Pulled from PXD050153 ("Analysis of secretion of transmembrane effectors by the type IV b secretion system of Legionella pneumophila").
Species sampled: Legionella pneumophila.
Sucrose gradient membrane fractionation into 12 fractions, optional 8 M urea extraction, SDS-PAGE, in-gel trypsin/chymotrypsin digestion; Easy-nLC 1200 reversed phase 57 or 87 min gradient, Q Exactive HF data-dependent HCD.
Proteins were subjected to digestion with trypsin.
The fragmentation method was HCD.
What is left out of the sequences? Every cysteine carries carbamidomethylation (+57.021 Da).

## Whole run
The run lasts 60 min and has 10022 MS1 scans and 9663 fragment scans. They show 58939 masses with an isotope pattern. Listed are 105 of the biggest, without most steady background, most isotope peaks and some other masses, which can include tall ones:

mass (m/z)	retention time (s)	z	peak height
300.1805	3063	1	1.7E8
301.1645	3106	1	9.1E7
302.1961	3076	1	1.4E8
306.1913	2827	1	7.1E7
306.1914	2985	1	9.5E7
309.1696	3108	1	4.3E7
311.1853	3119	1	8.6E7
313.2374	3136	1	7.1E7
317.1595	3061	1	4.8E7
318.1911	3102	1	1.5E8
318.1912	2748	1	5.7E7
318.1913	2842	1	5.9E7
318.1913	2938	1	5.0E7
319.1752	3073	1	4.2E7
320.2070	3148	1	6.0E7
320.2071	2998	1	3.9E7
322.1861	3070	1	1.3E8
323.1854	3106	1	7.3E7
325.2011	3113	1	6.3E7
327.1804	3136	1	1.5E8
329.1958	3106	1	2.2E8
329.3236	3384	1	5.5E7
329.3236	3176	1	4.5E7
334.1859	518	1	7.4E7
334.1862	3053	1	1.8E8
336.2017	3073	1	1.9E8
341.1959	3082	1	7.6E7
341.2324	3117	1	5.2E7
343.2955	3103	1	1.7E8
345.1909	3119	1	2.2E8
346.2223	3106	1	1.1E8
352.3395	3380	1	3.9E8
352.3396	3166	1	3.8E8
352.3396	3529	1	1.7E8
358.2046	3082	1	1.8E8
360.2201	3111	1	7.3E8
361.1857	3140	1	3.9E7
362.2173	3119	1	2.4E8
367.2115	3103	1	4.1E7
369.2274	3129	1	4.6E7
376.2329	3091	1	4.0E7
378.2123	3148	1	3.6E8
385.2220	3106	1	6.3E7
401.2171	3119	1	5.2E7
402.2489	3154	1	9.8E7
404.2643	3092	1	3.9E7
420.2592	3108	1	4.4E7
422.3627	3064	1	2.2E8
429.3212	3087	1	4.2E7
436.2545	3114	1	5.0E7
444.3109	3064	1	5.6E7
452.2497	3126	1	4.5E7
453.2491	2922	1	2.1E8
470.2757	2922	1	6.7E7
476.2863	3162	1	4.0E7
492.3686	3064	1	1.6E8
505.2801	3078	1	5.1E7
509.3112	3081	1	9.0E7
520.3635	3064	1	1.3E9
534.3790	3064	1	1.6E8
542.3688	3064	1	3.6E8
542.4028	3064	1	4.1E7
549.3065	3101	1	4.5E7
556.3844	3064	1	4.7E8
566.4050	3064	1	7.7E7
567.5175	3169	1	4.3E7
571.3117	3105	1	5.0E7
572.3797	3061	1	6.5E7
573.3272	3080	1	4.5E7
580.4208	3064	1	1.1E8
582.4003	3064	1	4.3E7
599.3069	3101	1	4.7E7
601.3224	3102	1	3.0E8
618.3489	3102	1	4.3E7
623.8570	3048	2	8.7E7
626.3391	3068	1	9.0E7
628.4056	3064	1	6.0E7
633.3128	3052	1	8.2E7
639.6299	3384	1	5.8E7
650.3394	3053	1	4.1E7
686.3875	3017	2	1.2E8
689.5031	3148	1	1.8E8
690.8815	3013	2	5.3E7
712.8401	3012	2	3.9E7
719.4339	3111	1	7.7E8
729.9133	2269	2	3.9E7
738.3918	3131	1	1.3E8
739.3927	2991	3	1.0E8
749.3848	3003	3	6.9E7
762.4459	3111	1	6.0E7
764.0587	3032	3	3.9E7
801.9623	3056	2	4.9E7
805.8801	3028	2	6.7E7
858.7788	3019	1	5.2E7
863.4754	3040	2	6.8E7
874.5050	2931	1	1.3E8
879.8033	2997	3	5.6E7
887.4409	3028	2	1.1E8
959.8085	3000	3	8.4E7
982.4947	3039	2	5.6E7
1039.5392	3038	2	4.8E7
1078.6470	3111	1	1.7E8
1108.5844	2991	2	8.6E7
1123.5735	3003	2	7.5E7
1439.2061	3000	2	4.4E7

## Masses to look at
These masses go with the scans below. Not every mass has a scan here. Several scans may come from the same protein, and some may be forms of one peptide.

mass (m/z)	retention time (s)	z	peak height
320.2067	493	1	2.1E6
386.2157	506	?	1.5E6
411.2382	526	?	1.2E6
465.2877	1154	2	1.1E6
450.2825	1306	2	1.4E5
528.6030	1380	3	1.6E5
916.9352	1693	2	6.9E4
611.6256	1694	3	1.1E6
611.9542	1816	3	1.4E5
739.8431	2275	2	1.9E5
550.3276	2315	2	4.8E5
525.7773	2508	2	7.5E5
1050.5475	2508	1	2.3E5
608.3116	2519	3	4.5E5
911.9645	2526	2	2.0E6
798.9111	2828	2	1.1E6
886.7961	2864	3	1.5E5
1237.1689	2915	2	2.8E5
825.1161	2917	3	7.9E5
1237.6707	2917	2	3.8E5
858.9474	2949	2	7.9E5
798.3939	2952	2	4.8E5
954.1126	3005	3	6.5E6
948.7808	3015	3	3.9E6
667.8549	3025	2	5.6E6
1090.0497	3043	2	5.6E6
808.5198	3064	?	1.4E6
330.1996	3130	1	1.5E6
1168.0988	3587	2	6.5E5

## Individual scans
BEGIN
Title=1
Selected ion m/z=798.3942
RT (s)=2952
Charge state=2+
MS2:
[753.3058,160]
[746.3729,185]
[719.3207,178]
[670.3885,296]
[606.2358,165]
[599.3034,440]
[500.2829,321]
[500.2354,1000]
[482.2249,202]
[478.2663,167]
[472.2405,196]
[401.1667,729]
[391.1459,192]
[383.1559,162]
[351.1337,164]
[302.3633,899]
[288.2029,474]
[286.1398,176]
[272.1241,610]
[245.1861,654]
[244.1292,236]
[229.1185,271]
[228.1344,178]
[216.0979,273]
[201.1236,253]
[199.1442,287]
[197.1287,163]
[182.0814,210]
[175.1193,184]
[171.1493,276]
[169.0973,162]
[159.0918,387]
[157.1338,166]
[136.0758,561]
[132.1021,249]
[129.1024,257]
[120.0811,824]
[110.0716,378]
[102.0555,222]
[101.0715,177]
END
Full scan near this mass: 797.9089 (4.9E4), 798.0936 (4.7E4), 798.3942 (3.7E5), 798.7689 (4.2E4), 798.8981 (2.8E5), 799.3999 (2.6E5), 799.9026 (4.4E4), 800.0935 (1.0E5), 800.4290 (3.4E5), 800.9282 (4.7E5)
Candidates:
- DGVEVVFSSTDSQLL, 99%
From: Protein translocase subunit SecD (secD, A0A128WSD9)
Fragment annotation: imm Q = 101.0715; imm E = 102.0555; imm F = 120.0811; y1 = 132.1021; int(VV-CO) = 171.1493; int(VV) = 199.1442; int(VE-CO) = 201.1236; int(SQ) = 216.0979; int(VE) = 229.1185; a3 = 244.1292; y2 = 245.1861; b3 = 272.1241; int(GVE) = 286.1398; b4-H2O = 383.1559; int(SSTD) = 391.1459; b4 = 401.1667; a5 = 472.2405; b5-H2O = 482.2249; b5 = 500.2354; b6 = 599.3034; b7 = 746.3729

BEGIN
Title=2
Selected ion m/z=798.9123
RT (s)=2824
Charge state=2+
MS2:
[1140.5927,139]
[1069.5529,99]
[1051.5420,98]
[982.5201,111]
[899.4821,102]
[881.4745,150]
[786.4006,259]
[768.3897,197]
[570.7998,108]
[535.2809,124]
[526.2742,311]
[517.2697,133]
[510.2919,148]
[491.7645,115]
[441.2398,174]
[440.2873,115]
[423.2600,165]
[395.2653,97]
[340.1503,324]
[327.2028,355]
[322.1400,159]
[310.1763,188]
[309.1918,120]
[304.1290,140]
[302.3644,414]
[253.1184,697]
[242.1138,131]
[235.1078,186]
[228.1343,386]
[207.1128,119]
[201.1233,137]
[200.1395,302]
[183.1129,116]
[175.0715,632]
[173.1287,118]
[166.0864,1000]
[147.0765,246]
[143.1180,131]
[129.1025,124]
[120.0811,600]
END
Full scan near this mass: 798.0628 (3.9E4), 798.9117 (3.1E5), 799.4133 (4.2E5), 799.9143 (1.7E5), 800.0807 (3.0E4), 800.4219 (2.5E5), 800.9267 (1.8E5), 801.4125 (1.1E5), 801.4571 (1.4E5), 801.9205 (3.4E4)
Candidates:
- QVVLSGDSITSAVSSF, 99%
From: Protein translocase subunit SecD (secD, A0A128WSD9)
Fragment annotation: imm F = 120.0811; int(SS-CO) = 147.0765; y1 = 166.0864; int(LS-CO) = 173.1287; int(SS) = 175.0715; int(LS-H2O) = 183.1129; a2 = 200.1395; int(LS) = 201.1233; b2 = 228.1343; y2-H2O = 235.1078; y2 = 253.1184; b3-H2O = 309.1918; b3-NH3 = 310.1763; y3-H2O = 322.1400; b3 = 327.2028; y3 = 340.1503; b4-NH3 = 423.2600; b4 = 440.2873; b5-NH3 = 510.2919; b8-H2O = 768.3897; b8 = 786.4006; b9-H2O = 881.4745; b9 = 899.4821; b10-H2O = 982.5201; b11-H2O = 1069.5529; b12-H2O = 1140.5927

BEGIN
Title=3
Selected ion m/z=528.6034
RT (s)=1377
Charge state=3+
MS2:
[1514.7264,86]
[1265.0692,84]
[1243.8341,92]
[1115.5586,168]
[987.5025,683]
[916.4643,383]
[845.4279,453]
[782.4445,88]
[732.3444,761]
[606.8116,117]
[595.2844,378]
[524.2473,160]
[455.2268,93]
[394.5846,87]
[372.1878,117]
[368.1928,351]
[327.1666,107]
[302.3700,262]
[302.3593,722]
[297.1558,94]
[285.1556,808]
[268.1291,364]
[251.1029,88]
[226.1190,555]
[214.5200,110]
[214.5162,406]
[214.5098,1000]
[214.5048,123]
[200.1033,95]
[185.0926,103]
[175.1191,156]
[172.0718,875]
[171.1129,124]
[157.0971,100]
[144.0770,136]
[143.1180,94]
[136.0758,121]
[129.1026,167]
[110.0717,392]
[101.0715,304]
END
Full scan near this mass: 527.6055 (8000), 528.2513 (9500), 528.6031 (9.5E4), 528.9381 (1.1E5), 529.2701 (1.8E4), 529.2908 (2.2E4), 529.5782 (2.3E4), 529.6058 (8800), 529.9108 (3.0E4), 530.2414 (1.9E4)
Candidates:
- NGLSPQAAIHAGYER, 99%
From: Protein translocase subunit SecD (secD, A0A128WSD9)
Fragment annotation: imm Q = 101.0715; imm H = 110.0717; imm Y = 136.0758; int(GL-CO) = 143.1180; a2 = 144.0770; int(SP-CO) = 157.0971; int(GL) = 171.1129; b2 = 172.0718; y1 = 175.1191; int(SP) = 185.0926; int(QA) = 200.1033; int(PQ) = 226.1190; b3-NH3 = 268.1291; b3 = 285.1556; int(PQA) = 297.1558; int(PQAA) = 368.1928; b4 = 372.1878; y4 = 524.2473; y5 = 595.2844; y11 2+ = 606.8116; y6 = 732.3444; y7 = 845.4279; y8 = 916.4643; y9 = 987.5025; y10 = 1115.5586

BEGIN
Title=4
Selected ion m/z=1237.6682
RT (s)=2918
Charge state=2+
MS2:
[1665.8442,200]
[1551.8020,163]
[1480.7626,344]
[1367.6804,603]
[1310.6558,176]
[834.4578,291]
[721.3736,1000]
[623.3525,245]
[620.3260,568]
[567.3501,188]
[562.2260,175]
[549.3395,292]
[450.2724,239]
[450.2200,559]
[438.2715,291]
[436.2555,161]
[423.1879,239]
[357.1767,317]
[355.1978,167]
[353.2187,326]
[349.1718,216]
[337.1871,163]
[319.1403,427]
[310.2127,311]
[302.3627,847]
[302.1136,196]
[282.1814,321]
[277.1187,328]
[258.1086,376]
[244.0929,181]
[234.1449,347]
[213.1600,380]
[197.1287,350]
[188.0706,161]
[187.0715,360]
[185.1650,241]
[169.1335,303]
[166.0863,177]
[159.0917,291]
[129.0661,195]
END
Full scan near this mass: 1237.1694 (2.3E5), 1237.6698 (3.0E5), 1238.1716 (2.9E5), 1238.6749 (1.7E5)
Candidates:
- VISAPVIQNALGSNFQITGLTDSK with an M+1 precursor, 95%
From: Protein translocase subunit SecD (secD, A0A128WSD9)
Fragment annotation: int(PV-CO) = 169.1335; a2 = 185.1650; int(PV) = 197.1287; b2 = 213.1600; y2 = 234.1449; b3-H2O = 282.1814; int(PVI) = 310.2127; y3 = 349.1718; b4-H2O = 353.2187; int(SAPV) = 355.1978; int(PVIQ) = 438.2715; y4 = 450.2200; b5-H2O = 450.2724; b6-H2O = 549.3395; b6 = 567.3501; y6 = 620.3260; int(PVIQNA) = 623.3525; y7 = 721.3736; y8 = 834.4578; y12 = 1310.6558; y13 = 1367.6804; y14 = 1480.7626; y15 = 1551.8020; y16 = 1665.8442

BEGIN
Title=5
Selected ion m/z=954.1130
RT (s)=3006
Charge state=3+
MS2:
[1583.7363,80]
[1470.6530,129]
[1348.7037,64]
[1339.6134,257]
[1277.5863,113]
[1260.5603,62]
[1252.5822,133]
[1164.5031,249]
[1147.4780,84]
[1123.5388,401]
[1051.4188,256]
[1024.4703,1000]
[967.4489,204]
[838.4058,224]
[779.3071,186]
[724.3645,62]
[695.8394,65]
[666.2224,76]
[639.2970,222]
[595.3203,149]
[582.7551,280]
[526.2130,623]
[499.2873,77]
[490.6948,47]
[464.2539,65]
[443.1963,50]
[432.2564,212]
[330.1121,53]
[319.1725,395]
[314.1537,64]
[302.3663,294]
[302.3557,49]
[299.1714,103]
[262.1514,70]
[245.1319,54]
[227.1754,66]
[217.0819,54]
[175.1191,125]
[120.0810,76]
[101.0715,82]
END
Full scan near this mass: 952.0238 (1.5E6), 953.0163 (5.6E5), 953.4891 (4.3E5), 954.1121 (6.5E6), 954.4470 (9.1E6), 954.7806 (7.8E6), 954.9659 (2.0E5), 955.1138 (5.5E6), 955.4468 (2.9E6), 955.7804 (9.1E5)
Candidates:
- M(ox)NQM(ox)EISNALIIMSEVGENEYLGSR, 99%
From: Large ribosomal subunit protein uL4 (rplD, Q5ZYP2)
Fragment annotation: imm Q = 101.0715; y1 = 175.1191; int(SE) = 217.0819; int(LI) = 227.1754; int(IM) = 245.1319; y2 = 262.1514; int(NAL) = 299.1714; y3 = 319.1725; y4 = 432.2564; y5 = 595.3203; b5 = 666.2224; y6 = 724.3645; b6 = 779.3071; y7 = 838.4058; y8 = 967.4489; y9 = 1024.4703; b9 = 1051.4188; y10 = 1123.5388; b10-NH3 = 1147.4780; b10 = 1164.5031; y11 = 1252.5822; b11-NH3 = 1260.5603; b11 = 1277.5863; y12 = 1339.6134; y13 = 1470.6530; y14 = 1583.7363

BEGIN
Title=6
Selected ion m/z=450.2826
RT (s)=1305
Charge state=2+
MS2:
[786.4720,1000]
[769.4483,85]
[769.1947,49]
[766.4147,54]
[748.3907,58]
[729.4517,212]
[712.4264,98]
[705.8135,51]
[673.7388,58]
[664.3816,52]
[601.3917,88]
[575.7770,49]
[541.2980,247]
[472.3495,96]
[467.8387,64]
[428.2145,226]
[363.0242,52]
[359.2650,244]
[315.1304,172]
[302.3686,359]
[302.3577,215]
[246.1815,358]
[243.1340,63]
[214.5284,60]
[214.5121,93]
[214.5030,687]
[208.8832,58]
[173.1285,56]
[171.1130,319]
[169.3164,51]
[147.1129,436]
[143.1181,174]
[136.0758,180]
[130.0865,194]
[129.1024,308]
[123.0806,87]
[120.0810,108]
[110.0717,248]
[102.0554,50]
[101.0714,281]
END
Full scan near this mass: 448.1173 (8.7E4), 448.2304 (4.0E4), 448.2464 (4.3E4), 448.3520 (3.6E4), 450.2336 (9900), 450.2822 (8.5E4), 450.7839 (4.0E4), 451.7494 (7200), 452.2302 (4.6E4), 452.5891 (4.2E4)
Candidates:
- LGQEIIVK, 99%
From: HAAAP family serine/threonine permease (JBJ86_05600, A0A2S6F3Y0)
Fragment annotation: imm Q = 101.0714; imm E = 102.0554; y1-H2O = 129.1024; y1-NH3 = 130.0865; a2 = 143.1181; y1 = 147.1129; b2 = 171.1130; int(EI) = 243.1340; y2 = 246.1815; int(GQE) = 315.1304; y3 = 359.2650; b4 = 428.2145; y4 = 472.3495; b5 = 541.2980; y5 = 601.3917; y6-NH3 = 712.4264; y6 = 729.4517; y7-NH3 = 769.4483; y7 = 786.4720

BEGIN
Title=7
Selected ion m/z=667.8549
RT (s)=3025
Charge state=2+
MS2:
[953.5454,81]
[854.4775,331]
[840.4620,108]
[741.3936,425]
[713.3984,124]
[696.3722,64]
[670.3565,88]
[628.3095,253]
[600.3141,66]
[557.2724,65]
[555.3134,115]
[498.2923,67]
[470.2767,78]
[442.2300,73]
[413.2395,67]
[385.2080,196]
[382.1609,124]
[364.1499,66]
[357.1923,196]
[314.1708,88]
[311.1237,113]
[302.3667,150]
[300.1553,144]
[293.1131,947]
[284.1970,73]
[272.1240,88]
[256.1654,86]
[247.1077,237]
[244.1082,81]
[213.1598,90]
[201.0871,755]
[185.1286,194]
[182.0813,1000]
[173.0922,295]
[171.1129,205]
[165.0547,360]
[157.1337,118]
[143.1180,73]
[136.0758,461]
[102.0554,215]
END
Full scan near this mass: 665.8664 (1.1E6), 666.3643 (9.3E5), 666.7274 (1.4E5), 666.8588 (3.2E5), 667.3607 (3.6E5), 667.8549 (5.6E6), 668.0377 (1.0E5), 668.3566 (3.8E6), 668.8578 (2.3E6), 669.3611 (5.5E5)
Candidates: unidentified

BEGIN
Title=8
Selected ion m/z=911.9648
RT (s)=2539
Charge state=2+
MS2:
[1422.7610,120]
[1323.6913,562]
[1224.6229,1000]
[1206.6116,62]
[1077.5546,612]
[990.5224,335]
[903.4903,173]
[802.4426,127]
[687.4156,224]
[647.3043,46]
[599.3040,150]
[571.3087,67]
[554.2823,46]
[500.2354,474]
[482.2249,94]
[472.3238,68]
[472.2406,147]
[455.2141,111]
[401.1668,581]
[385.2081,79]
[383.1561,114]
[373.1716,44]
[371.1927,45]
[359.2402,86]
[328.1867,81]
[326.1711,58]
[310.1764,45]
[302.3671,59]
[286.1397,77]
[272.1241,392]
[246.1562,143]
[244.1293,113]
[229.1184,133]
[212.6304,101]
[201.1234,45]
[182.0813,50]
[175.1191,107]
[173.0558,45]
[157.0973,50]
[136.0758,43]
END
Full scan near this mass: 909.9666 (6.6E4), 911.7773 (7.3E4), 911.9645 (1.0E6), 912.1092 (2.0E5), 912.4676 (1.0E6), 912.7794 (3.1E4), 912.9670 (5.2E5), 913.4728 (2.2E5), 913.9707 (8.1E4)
Against scan 1, the neutral mass is about 227.14 Da heavier. Shared peaks include that scan's b3, b4, b5 and b6. Shifted by that mass: scan 1's y1 to 359.2402 (y3 here), y2 to 472.3238 (y4 here).
Candidates:
- DGVEVVFSSTDSQLLAR, 99%
From: Protein translocase subunit SecD (secD, A0A128WSD9)
Fragment annotation: int(GV) = 157.0973; b2 = 173.0558; y1 = 175.1191; int(VE-CO) = 201.1234; int(VE) = 229.1184; a3 = 244.1293; y2 = 246.1562; b3 = 272.1241; int(GVE) = 286.1397; int(VEV-H2O) = 310.1764; int(VEV) = 328.1867; y3 = 359.2402; a4 = 373.1716; b4-H2O = 383.1561; int(GVEV) = 385.2081; b4 = 401.1668; a5 = 472.2406; y4 = 472.3238; b5-H2O = 482.2249; b5 = 500.2354; a6 = 571.3087; b6 = 599.3040; y6 = 687.4156; y7 = 802.4426; y8 = 903.4903; y9 = 990.5224; y10 = 1077.5546; y11-H2O = 1206.6116; y11 = 1224.6229; y12 = 1323.6913; y13 = 1422.7610

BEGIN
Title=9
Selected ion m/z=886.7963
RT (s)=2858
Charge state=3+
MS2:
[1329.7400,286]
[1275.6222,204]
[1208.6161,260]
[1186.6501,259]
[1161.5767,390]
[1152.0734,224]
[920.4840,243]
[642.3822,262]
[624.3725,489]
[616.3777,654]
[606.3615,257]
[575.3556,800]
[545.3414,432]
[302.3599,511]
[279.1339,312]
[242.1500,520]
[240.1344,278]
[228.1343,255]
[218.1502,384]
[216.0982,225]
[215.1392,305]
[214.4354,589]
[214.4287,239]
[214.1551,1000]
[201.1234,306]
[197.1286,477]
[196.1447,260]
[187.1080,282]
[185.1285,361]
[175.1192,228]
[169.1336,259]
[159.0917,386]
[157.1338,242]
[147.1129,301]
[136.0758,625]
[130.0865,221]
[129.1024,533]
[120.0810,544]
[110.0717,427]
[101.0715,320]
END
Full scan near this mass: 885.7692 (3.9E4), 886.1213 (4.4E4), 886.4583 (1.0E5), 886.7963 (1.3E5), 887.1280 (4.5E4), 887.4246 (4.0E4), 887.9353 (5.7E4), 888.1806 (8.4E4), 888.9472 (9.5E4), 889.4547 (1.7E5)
Candidates:
- QILGGTATLEFHLVDQENDPFIAK with an M+2 precursor, 60%
From: Protein translocase subunit SecD (secD, A0A128WSD9), if the peptide is right
Fragment annotation: a1 = 101.0715; imm H = 110.0717; imm F = 120.0810; y1-H2O = 129.1024; y1-NH3 = 130.0865; y1 = 147.1129; y2-NH3 = 201.1234; a2 = 214.1551; int(GGT) = 216.0982; y2 = 218.1502; int(LGG) = 228.1343; b2 = 242.1500; y5 = 575.3556; y11 = 1275.6222

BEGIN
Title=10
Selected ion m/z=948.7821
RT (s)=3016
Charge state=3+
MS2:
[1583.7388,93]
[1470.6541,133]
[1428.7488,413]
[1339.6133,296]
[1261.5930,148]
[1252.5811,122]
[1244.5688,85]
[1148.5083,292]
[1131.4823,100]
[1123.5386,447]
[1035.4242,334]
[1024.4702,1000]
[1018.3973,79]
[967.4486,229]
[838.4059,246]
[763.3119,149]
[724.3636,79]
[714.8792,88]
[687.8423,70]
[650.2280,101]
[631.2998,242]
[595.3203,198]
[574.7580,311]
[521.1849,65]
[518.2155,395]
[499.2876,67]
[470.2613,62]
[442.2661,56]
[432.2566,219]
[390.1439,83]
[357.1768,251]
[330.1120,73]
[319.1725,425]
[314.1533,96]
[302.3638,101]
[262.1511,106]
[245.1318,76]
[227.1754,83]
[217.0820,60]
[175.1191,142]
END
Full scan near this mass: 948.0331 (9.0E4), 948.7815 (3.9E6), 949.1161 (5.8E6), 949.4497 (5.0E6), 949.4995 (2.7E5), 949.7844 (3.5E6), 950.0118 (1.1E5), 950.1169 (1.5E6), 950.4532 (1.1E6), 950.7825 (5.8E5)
Compared with scan 5, the neutral mass is about 15.99 Da lighter. Shared peaks include that scan's y7, y8, y9, y10, y11, y12, y13 and y14. Moved by the same mass: that scan's b5 to 650.2280, b6 to 763.3119, b9 to 1035.4242, b10 to 1148.5083, b11 to 1261.5930.
Candidates:
- M(ox)NQMEISNALIIMSEVGENEYLGSR, 95%
From: Large ribosomal subunit protein uL4 (rplD, Q5ZYP2)
Fragment annotation: y1 = 175.1191; int(SE) = 217.0820; int(LI) = 227.1754; int(IM) = 245.1318; y2 = 262.1511; y3 = 319.1725; b3 = 390.1439; y4 = 432.2566; b4 = 521.1849; y5 = 595.3203; b5 = 650.2280; y6 = 724.3636; b6 = 763.3119; y7 = 838.4059; y8 = 967.4486; b9-NH3 = 1018.3973; y9 = 1024.4702; b9 = 1035.4242; y10 = 1123.5386; b10-NH3 = 1131.4823; b10 = 1148.5083; b11-NH3 = 1244.5688; y11 = 1252.5811; b11 = 1261.5930; y12 = 1339.6133; y13 = 1470.6541; y14 = 1583.7388

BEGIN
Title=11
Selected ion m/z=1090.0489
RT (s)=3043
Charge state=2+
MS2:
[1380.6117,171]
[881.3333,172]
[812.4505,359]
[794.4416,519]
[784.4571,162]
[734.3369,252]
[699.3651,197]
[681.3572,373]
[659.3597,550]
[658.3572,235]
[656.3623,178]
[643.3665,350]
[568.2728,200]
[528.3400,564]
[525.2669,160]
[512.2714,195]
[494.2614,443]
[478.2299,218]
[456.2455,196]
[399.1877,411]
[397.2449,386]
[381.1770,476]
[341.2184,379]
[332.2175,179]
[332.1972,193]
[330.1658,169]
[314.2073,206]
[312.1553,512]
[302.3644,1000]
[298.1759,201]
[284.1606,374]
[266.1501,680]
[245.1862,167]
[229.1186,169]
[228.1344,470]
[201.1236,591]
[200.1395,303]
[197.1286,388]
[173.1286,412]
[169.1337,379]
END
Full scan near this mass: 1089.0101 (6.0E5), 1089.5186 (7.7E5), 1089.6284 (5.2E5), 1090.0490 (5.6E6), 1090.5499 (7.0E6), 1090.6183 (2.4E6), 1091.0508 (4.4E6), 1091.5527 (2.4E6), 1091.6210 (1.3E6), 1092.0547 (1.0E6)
Candidates:
- NLIDYDICDVTTIDPVSLL, 90%
From: Large ribosomal subunit protein uL4 (rplD, Q5ZYP2)
Fragment annotation: a2 = 200.1395; b2 = 228.1344; y2 = 245.1862; int(PVS-H2O) = 266.1501; int(PVS) = 284.1606; int(DPV) = 312.1553; y3-H2O = 314.2073; int(TID) = 330.1658; y3 = 332.2175; b3 = 341.2184; int(PVSL) = 397.2449; int(DPVS) = 399.1877; b4 = 456.2455; y5 = 528.3400; y6 = 643.3665; b6 = 734.3369

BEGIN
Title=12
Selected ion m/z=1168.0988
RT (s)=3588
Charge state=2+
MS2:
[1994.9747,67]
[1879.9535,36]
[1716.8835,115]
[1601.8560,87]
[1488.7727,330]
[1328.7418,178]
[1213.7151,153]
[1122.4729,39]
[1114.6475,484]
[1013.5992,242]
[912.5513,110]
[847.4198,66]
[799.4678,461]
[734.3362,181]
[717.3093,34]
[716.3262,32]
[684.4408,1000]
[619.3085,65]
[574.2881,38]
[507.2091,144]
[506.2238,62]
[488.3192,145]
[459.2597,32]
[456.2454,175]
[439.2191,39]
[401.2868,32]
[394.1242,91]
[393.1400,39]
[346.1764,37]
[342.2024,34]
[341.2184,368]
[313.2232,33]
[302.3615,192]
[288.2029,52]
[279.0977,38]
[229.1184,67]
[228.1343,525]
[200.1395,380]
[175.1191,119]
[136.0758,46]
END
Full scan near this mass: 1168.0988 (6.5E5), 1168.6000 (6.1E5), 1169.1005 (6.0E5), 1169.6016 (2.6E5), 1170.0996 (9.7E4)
Compared with scan 11, the neutral mass is about 156.10 Da heavier. The peaks in common include scan 11's b2, b3, b4 and b6. Shifted by that mass: that scan's y2 to 401.2868 (y3 here), y3 to 488.3192 (y4 here), y5 to 684.4408 (y6 here), y6 to 799.4678 (y7 here).
Candidates:
- NLIDYDICDVTTIDPVSLLR, 99%
From: Large ribosomal subunit protein uL4 (rplD, Q5ZYP2)
Fragment annotation: imm Y = 136.0758; y1 = 175.1191; a2 = 200.1395; b2 = 228.1343; int(ID) = 229.1184; int(DY) = 279.0977; y2 = 288.2029; a3 = 313.2232; b3 = 341.2184; int(LID) = 342.2024; int(DYD) = 394.1242; y3 = 401.2868; b4-NH3 = 439.2191; b4 = 456.2454; y4 = 488.3192; int(IDYD) = 507.2091; b5 = 619.3085; y6 = 684.4408; b6-H2O = 716.3262; b6-NH3 = 717.3093; b6 = 734.3362; y7 = 799.4678; b7 = 847.4198; y8 = 912.5513; y9 = 1013.5992; y10 = 1114.6475; b9 = 1122.4729; y11 = 1213.7151; y12 = 1328.7418; y13 = 1488.7727; y14 = 1601.8560; y15 = 1716.8835; y16 = 1879.9535; y17 = 1994.9747

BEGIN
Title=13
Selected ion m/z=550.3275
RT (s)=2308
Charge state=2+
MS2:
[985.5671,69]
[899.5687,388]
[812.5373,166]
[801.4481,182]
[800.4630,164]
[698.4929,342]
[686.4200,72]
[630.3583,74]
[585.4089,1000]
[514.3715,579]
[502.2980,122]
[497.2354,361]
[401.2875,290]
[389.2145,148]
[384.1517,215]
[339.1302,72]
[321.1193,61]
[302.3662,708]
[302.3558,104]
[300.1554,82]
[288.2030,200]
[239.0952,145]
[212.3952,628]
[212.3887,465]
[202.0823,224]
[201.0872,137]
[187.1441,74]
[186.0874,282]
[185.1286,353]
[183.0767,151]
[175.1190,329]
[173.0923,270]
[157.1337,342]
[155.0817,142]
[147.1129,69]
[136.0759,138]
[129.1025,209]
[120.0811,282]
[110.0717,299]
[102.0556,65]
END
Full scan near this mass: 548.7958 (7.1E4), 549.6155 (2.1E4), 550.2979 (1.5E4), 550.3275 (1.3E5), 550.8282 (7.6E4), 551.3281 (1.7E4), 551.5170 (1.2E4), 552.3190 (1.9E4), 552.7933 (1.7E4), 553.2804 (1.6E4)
Candidates:
- EASNLALLLR, 99%
From: Protein translocase subunit SecD (secD, A0A128WSD9)
Fragment annotation: a1 = 102.0556; int(LA-CO) = 157.1337; a2 = 173.0923; y1 = 175.1190; b2-H2O = 183.0767; int(LA) = 185.1286; b2 = 201.0872; int(SN) = 202.0823; y2 = 288.2030; b4-H2O = 384.1517; y3 = 401.2875; b5-H2O = 497.2354; y4 = 514.3715; y5 = 585.4089; y6 = 698.4929; y7 = 812.5373; y8 = 899.5687

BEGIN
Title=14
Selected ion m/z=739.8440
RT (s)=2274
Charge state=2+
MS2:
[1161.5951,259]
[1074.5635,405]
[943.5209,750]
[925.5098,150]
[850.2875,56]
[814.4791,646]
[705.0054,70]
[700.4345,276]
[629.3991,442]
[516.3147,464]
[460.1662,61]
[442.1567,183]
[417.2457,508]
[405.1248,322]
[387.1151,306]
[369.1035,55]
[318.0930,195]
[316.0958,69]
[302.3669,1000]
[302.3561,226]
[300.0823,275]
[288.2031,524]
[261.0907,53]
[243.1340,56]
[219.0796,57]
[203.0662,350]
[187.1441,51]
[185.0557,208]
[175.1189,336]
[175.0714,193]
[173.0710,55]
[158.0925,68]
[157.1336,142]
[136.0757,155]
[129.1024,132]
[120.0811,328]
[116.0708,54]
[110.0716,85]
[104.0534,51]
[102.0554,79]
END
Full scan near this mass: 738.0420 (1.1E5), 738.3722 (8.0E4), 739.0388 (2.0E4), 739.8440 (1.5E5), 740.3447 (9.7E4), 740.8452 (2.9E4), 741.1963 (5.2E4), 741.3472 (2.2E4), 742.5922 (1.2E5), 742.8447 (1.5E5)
Candidates:
- DSDSMENALVELR, 99%
From: Protein translocase subunit SecD (secD, A0A128WSD9)
Fragment annotation: imm E = 102.0554; imm M = 104.0534; y1-NH3 = 158.0925; a2 = 175.0714; y1 = 175.1189; b2-H2O = 185.0557; b2 = 203.0662; int(SM) = 219.0796; int(EL) = 243.1340; int(ME) = 261.0907; y2 = 288.2031; b3-H2O = 300.0823; b3 = 318.0930; b4-H2O = 387.1151; b4 = 405.1248; y3 = 417.2457; y4 = 516.3147; y5 = 629.3991; y6 = 700.4345; y7 = 814.4791; b8 = 850.2875; y8-H2O = 925.5098; y8 = 943.5209; y9 = 1074.5635; y10 = 1161.5951

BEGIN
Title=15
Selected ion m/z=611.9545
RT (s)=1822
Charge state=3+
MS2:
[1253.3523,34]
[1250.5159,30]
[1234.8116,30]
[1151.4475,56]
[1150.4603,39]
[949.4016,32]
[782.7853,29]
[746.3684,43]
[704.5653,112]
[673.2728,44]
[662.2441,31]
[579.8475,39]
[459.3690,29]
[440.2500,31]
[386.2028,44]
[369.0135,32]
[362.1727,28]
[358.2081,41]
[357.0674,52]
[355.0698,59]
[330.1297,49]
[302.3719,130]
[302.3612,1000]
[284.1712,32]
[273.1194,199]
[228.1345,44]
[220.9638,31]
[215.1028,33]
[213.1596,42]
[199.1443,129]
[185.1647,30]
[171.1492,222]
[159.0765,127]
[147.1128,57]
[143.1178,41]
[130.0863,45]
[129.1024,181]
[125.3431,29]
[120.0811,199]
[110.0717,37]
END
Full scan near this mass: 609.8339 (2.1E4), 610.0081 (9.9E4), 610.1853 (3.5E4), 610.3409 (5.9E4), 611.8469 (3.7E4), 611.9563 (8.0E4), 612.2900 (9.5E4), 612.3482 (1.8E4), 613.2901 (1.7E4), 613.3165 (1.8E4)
Candidates:
- TGNLVVVSDFQ(deam)CDNHK, 90%
From: Large ribosomal subunit protein uL4 (rplD, Q5ZYP2)
Fragment annotation: imm H = 110.0717; imm F = 120.0811; y1-H2O = 129.1024; y1-NH3 = 130.0863; y1 = 147.1128; b2 = 159.0765; b3 = 273.1194; y2 = 284.1712; a4 = 358.2081; b4 = 386.2028; y5 = 673.2728; y9 = 1151.4475; y10 = 1250.5159

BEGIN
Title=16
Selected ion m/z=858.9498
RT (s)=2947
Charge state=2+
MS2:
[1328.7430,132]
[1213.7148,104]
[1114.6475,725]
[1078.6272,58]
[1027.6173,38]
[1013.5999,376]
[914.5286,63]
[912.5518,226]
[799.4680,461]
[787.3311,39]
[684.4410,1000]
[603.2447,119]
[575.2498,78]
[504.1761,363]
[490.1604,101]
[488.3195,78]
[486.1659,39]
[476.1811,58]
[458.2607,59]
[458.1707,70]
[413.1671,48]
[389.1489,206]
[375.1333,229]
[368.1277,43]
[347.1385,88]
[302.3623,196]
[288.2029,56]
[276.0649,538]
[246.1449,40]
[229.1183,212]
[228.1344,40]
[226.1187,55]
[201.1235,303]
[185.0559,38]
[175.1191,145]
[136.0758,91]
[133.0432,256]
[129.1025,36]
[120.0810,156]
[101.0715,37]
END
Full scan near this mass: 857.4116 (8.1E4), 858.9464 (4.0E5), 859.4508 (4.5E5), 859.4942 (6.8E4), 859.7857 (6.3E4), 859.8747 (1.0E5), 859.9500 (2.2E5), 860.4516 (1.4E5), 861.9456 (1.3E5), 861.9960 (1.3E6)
Against scan 12, this peptide measures about 618.30 Da lighter. Recurring here: that scan's y4, y6, y7, y8, y9, y10, y11 and y12. Shifted by that mass: that scan's b7 to 229.1183 (b2 here), b9 to 504.1761 (b4 here).
Candidates:
- DICDVTTIDPVSLLR, 99%
From: Large ribosomal subunit protein uL4 (rplD, Q5ZYP2)
Fragment annotation: imm C(cam) = 133.0432; y1 = 175.1191; a2 = 201.1235; b2 = 229.1183; int(CD) = 276.0649; y2 = 288.2029; int(CDV) = 375.1333; b3 = 389.1489; a4 = 476.1811; b4-H2O = 486.1659; y4 = 488.3195; b4 = 504.1761; a5 = 575.2498; b5 = 603.2447; y6 = 684.4410; b7-H2O = 787.3311; y7 = 799.4680; y8 = 912.5518; y9 = 1013.5999; y10 = 1114.6475; y11 = 1213.7148; y12 = 1328.7430

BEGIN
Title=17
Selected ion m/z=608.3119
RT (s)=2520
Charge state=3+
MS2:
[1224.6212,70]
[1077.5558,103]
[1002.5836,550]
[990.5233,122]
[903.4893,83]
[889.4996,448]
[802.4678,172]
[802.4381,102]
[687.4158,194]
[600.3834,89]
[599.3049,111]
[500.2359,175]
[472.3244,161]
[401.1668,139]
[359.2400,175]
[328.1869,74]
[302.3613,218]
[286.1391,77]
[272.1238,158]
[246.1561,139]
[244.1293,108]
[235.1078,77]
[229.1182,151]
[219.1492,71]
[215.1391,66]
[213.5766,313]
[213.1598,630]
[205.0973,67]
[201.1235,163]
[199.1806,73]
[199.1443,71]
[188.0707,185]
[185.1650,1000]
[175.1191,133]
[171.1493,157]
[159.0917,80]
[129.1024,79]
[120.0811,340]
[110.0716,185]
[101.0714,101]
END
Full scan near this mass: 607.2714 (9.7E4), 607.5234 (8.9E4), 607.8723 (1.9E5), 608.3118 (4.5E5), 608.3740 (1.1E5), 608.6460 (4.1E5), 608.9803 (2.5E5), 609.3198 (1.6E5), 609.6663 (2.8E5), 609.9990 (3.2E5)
The same neutral mass as scan 8, at another charge and at about the same time. Recurring here: that scan's y3, y4, y6, y7, y8, y9, y10 and y11.
Candidates:
- DGVEVVFSSTDSQLLAR, 99%
From: Protein translocase subunit SecD (secD, A0A128WSD9)
Fragment annotation: imm Q = 101.0714; imm F = 120.0811; y1 = 175.1191; a3 = 244.1293; y2 = 246.1561; b3 = 272.1238; int(GVE) = 286.1391; int(VEV) = 328.1869; y3 = 359.2400; b4 = 401.1668; y4 = 472.3244; b5 = 500.2359; b6 = 599.3049; y5 = 600.3834; y6 = 687.4158; y7 = 802.4381; y8 = 903.4893; y9 = 990.5233; y10 = 1077.5558; y11 = 1224.6212

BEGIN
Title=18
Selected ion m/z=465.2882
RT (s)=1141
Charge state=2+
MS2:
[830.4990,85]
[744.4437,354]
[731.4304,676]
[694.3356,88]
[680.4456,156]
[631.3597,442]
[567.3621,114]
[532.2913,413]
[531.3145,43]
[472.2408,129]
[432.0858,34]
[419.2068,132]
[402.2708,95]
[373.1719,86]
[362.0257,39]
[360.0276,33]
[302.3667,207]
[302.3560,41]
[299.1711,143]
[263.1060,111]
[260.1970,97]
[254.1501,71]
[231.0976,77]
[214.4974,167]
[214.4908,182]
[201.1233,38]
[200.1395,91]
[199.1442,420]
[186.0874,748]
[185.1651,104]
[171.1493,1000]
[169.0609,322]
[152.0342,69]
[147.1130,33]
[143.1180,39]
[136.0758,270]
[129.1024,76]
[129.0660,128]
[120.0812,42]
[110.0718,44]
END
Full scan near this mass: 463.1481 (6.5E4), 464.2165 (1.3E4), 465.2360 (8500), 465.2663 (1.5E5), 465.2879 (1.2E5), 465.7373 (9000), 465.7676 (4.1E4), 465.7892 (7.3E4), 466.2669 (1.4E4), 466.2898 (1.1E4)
Candidates:
- VVVTEAAIK, 99%
From: Large ribosomal subunit protein uL4 (rplD, Q5ZYP2)
Fragment annotation: y1-H2O = 129.1024; y1 = 147.1130; a2 = 171.1493; b2 = 199.1442; y2 = 260.1970; int(TEAA) = 373.1719; y4 = 402.2708; y5 = 531.3145; y7 = 731.4304; y8 = 830.4990

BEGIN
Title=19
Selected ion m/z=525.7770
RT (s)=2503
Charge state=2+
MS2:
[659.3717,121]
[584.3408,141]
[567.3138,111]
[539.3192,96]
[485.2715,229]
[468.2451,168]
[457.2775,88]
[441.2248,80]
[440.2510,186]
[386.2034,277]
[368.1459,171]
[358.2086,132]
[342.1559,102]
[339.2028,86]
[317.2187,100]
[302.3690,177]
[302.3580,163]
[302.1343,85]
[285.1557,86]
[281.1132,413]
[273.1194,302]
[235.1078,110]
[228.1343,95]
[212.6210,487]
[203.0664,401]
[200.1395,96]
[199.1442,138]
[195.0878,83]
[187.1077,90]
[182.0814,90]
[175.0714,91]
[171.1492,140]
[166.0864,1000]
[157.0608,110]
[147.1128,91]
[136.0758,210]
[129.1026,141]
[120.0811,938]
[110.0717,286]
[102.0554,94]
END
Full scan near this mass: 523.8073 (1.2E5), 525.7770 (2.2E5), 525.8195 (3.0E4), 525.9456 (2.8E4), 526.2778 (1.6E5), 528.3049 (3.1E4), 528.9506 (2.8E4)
Against scan 15, the neutral mass is about 783.30 Da lighter. Shared peaks include scan 15's b3 and b4. Moved by the same mass: that scan's y9 to 368.1459 (y3 here).
Candidates:
- TGNLVVVSDF, 99%
From: Large ribosomal subunit protein uL4 (rplD, Q5ZYP2)
Fragment annotation: imm F = 120.0811; y1 = 166.0864; int(VV-CO) = 171.1492; int(SD-CO) = 175.0714; int(VS) = 187.1077; int(VV) = 199.1442; int(NL-CO) = 200.1395; int(SD) = 203.0664; int(NL) = 228.1343; b3 = 273.1194; y2 = 281.1132; int(GNL) = 285.1557; int(VSD) = 302.1343; a4 = 358.2086; y3 = 368.1459; b4 = 386.2034; a5 = 457.2775; b5-NH3 = 468.2451; b5 = 485.2715; b6-NH3 = 567.3138; b6 = 584.3408

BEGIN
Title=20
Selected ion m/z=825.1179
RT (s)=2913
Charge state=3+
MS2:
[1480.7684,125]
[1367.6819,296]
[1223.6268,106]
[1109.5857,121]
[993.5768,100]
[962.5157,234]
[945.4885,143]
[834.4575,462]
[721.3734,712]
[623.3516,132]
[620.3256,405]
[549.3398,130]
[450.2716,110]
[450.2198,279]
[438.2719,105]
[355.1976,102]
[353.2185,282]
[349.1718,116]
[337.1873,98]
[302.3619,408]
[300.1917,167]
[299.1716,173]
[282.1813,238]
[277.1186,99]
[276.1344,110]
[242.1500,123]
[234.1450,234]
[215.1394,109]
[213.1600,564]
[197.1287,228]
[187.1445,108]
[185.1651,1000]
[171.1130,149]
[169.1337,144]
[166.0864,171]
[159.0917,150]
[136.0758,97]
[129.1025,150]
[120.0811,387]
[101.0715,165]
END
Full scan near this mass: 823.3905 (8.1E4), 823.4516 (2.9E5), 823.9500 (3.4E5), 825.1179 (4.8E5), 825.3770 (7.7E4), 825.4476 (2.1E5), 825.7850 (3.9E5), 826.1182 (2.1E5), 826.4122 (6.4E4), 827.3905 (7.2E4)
Candidates:
- VISAPVIQNALGSNFQITGLTDSK, 99%
From: Protein translocase subunit SecD (secD, A0A128WSD9)
Fragment annotation: imm Q = 101.0715; imm F = 120.0811; y1-H2O = 129.1025; y3-H2O 2+ = 166.0864; int(PV-CO) = 169.1337; int(LG) = 171.1130; a2 = 185.1651; int(IT-CO) = 187.1445; int(PV) = 197.1287; b2 = 213.1600; int(IT) = 215.1394; y2 = 234.1450; int(IQ) = 242.1500; int(FQ) = 276.1344; b3-H2O = 282.1813; int(NAL) = 299.1716; b3 = 300.1917; y3 = 349.1718; b4-H2O = 353.2185; int(SAPV) = 355.1976; int(PVIQ) = 438.2719; y4 = 450.2198; b5-H2O = 450.2716; b6-H2O = 549.3398; y6 = 620.3256; int(PVIQNA) = 623.3516; y7 = 721.3734; y8 = 834.4575; y9-NH3 = 945.4885; y9 = 962.5157; b10 = 993.5768; y10 = 1109.5857; y11 = 1223.6268; y13 = 1367.6819; y14 = 1480.7684

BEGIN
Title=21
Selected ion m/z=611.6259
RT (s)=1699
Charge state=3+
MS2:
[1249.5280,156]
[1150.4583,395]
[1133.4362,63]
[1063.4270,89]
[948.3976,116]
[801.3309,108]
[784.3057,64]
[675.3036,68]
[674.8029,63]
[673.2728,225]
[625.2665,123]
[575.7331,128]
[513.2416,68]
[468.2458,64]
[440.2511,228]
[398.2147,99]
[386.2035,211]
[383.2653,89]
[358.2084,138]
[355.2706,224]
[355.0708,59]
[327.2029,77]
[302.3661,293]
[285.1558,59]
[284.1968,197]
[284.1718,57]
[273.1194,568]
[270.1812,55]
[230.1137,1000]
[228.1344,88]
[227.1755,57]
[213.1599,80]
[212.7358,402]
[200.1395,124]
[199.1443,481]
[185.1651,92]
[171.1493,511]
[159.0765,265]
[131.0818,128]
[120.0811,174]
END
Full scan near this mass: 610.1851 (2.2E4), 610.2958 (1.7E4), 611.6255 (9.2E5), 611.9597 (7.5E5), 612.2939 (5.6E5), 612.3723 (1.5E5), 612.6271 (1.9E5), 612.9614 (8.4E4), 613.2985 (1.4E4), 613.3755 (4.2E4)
Against scan 15, this peptide measures about 0.99 Da lighter. The peaks in common include that scan's b2, b3, b4, y2 and y5. Moved by the same mass: scan 15's y9 to 1150.4583, y10 to 1249.5280.
Candidates:
- TGNLVVVSDFQCDNHK, 99%
From: Large ribosomal subunit protein uL4 (rplD, Q5ZYP2)
Fragment annotation: imm F = 120.0811; a2 = 131.0818; b2 = 159.0765; int(VV-CO) = 171.1493; int(LV-CO) = 185.1651; int(VV) = 199.1443; int(NL-CO) = 200.1395; int(LV) = 213.1599; int(NL) = 228.1344; b3 = 273.1194; y2 = 284.1718; int(GNL) = 285.1558; int(NLV) = 327.2029; a4 = 358.2084; b4 = 386.2035; y3 = 398.2147; b5-NH3 = 468.2458; y4 = 513.2416; y9 2+ = 575.7331; y10 2+ = 625.2665; y5 = 673.2728; y11 2+ = 674.8029; y11 2+ isotope = 675.3036; y6-NH3 = 784.3057; y6 = 801.3309; y7 = 948.3976; y8 = 1063.4270; y9-NH3 = 1133.4362; y9 = 1150.4583; y10 = 1249.5280

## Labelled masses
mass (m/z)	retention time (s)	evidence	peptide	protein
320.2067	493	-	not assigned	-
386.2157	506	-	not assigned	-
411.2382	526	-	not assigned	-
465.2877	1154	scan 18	VVVTEAAIK	rplD
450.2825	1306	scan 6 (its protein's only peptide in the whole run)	LGQEIIVK	HAAAP family serine/threonine permease (A0A2S6F3Y0) (rests on one peptide)
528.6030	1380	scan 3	NGLSPQAAIHAGYER	secD
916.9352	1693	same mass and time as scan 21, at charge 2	TGNLVVVSDFQCDNHK	rplD
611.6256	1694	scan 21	TGNLVVVSDFQCDNHK	rplD
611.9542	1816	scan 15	TGNLVVVSDFQ(deam)CDNHK	rplD
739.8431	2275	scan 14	DSDSMENALVELR	secD
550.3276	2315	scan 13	EASNLALLLR	secD
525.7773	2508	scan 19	TGNLVVVSDF	rplD
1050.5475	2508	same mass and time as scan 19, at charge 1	TGNLVVVSDF	rplD
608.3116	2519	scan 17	DGVEVVFSSTDSQLLAR	secD
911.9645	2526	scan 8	DGVEVVFSSTDSQLLAR	secD
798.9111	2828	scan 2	QVVLSGDSITSAVSSF	secD
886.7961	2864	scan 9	QILGGTATLEFHLVDQENDPFIAK with an M+2 precursor (uncertain)	secD, if the peptide is right
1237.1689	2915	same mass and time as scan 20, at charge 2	VISAPVIQNALGSNFQITGLTDSK	secD
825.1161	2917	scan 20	VISAPVIQNALGSNFQITGLTDSK	secD
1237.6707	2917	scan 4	VISAPVIQNALGSNFQITGLTDSK with an M+1 precursor	secD
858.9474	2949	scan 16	DICDVTTIDPVSLLR	rplD
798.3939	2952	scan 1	DGVEVVFSSTDSQLL	secD
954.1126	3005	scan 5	M(ox)NQM(ox)EISNALIIMSEVGENEYLGSR	rplD
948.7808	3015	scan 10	M(ox)NQMEISNALIIMSEVGENEYLGSR	rplD
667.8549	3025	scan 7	not assigned	-
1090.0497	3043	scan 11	NLIDYDICDVTTIDPVSLL	rplD
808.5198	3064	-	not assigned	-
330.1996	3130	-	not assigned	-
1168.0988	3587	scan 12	NLIDYDICDVTTIDPVSLLR	rplD

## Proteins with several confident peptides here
- Scans 1, 2, 3, 4, 8, 13, 14, 17 and 20: 7 peptides of Protein translocase subunit SecD (secD, A0A128WSD9). These scans cover residues 71-87, 181-193, 318-333, 394-427 and 535-549 of its 618 residues. Scan 9 may belong here too.
- Scans 5, 10, 11, 12, 15, 16, 18, 19 and 21: 7 peptides of Large ribosomal subunit protein uL4 (rplD, Q5ZYP2). These scans cover residues 116-131, 139-183 and 187-195 of its 202 residues.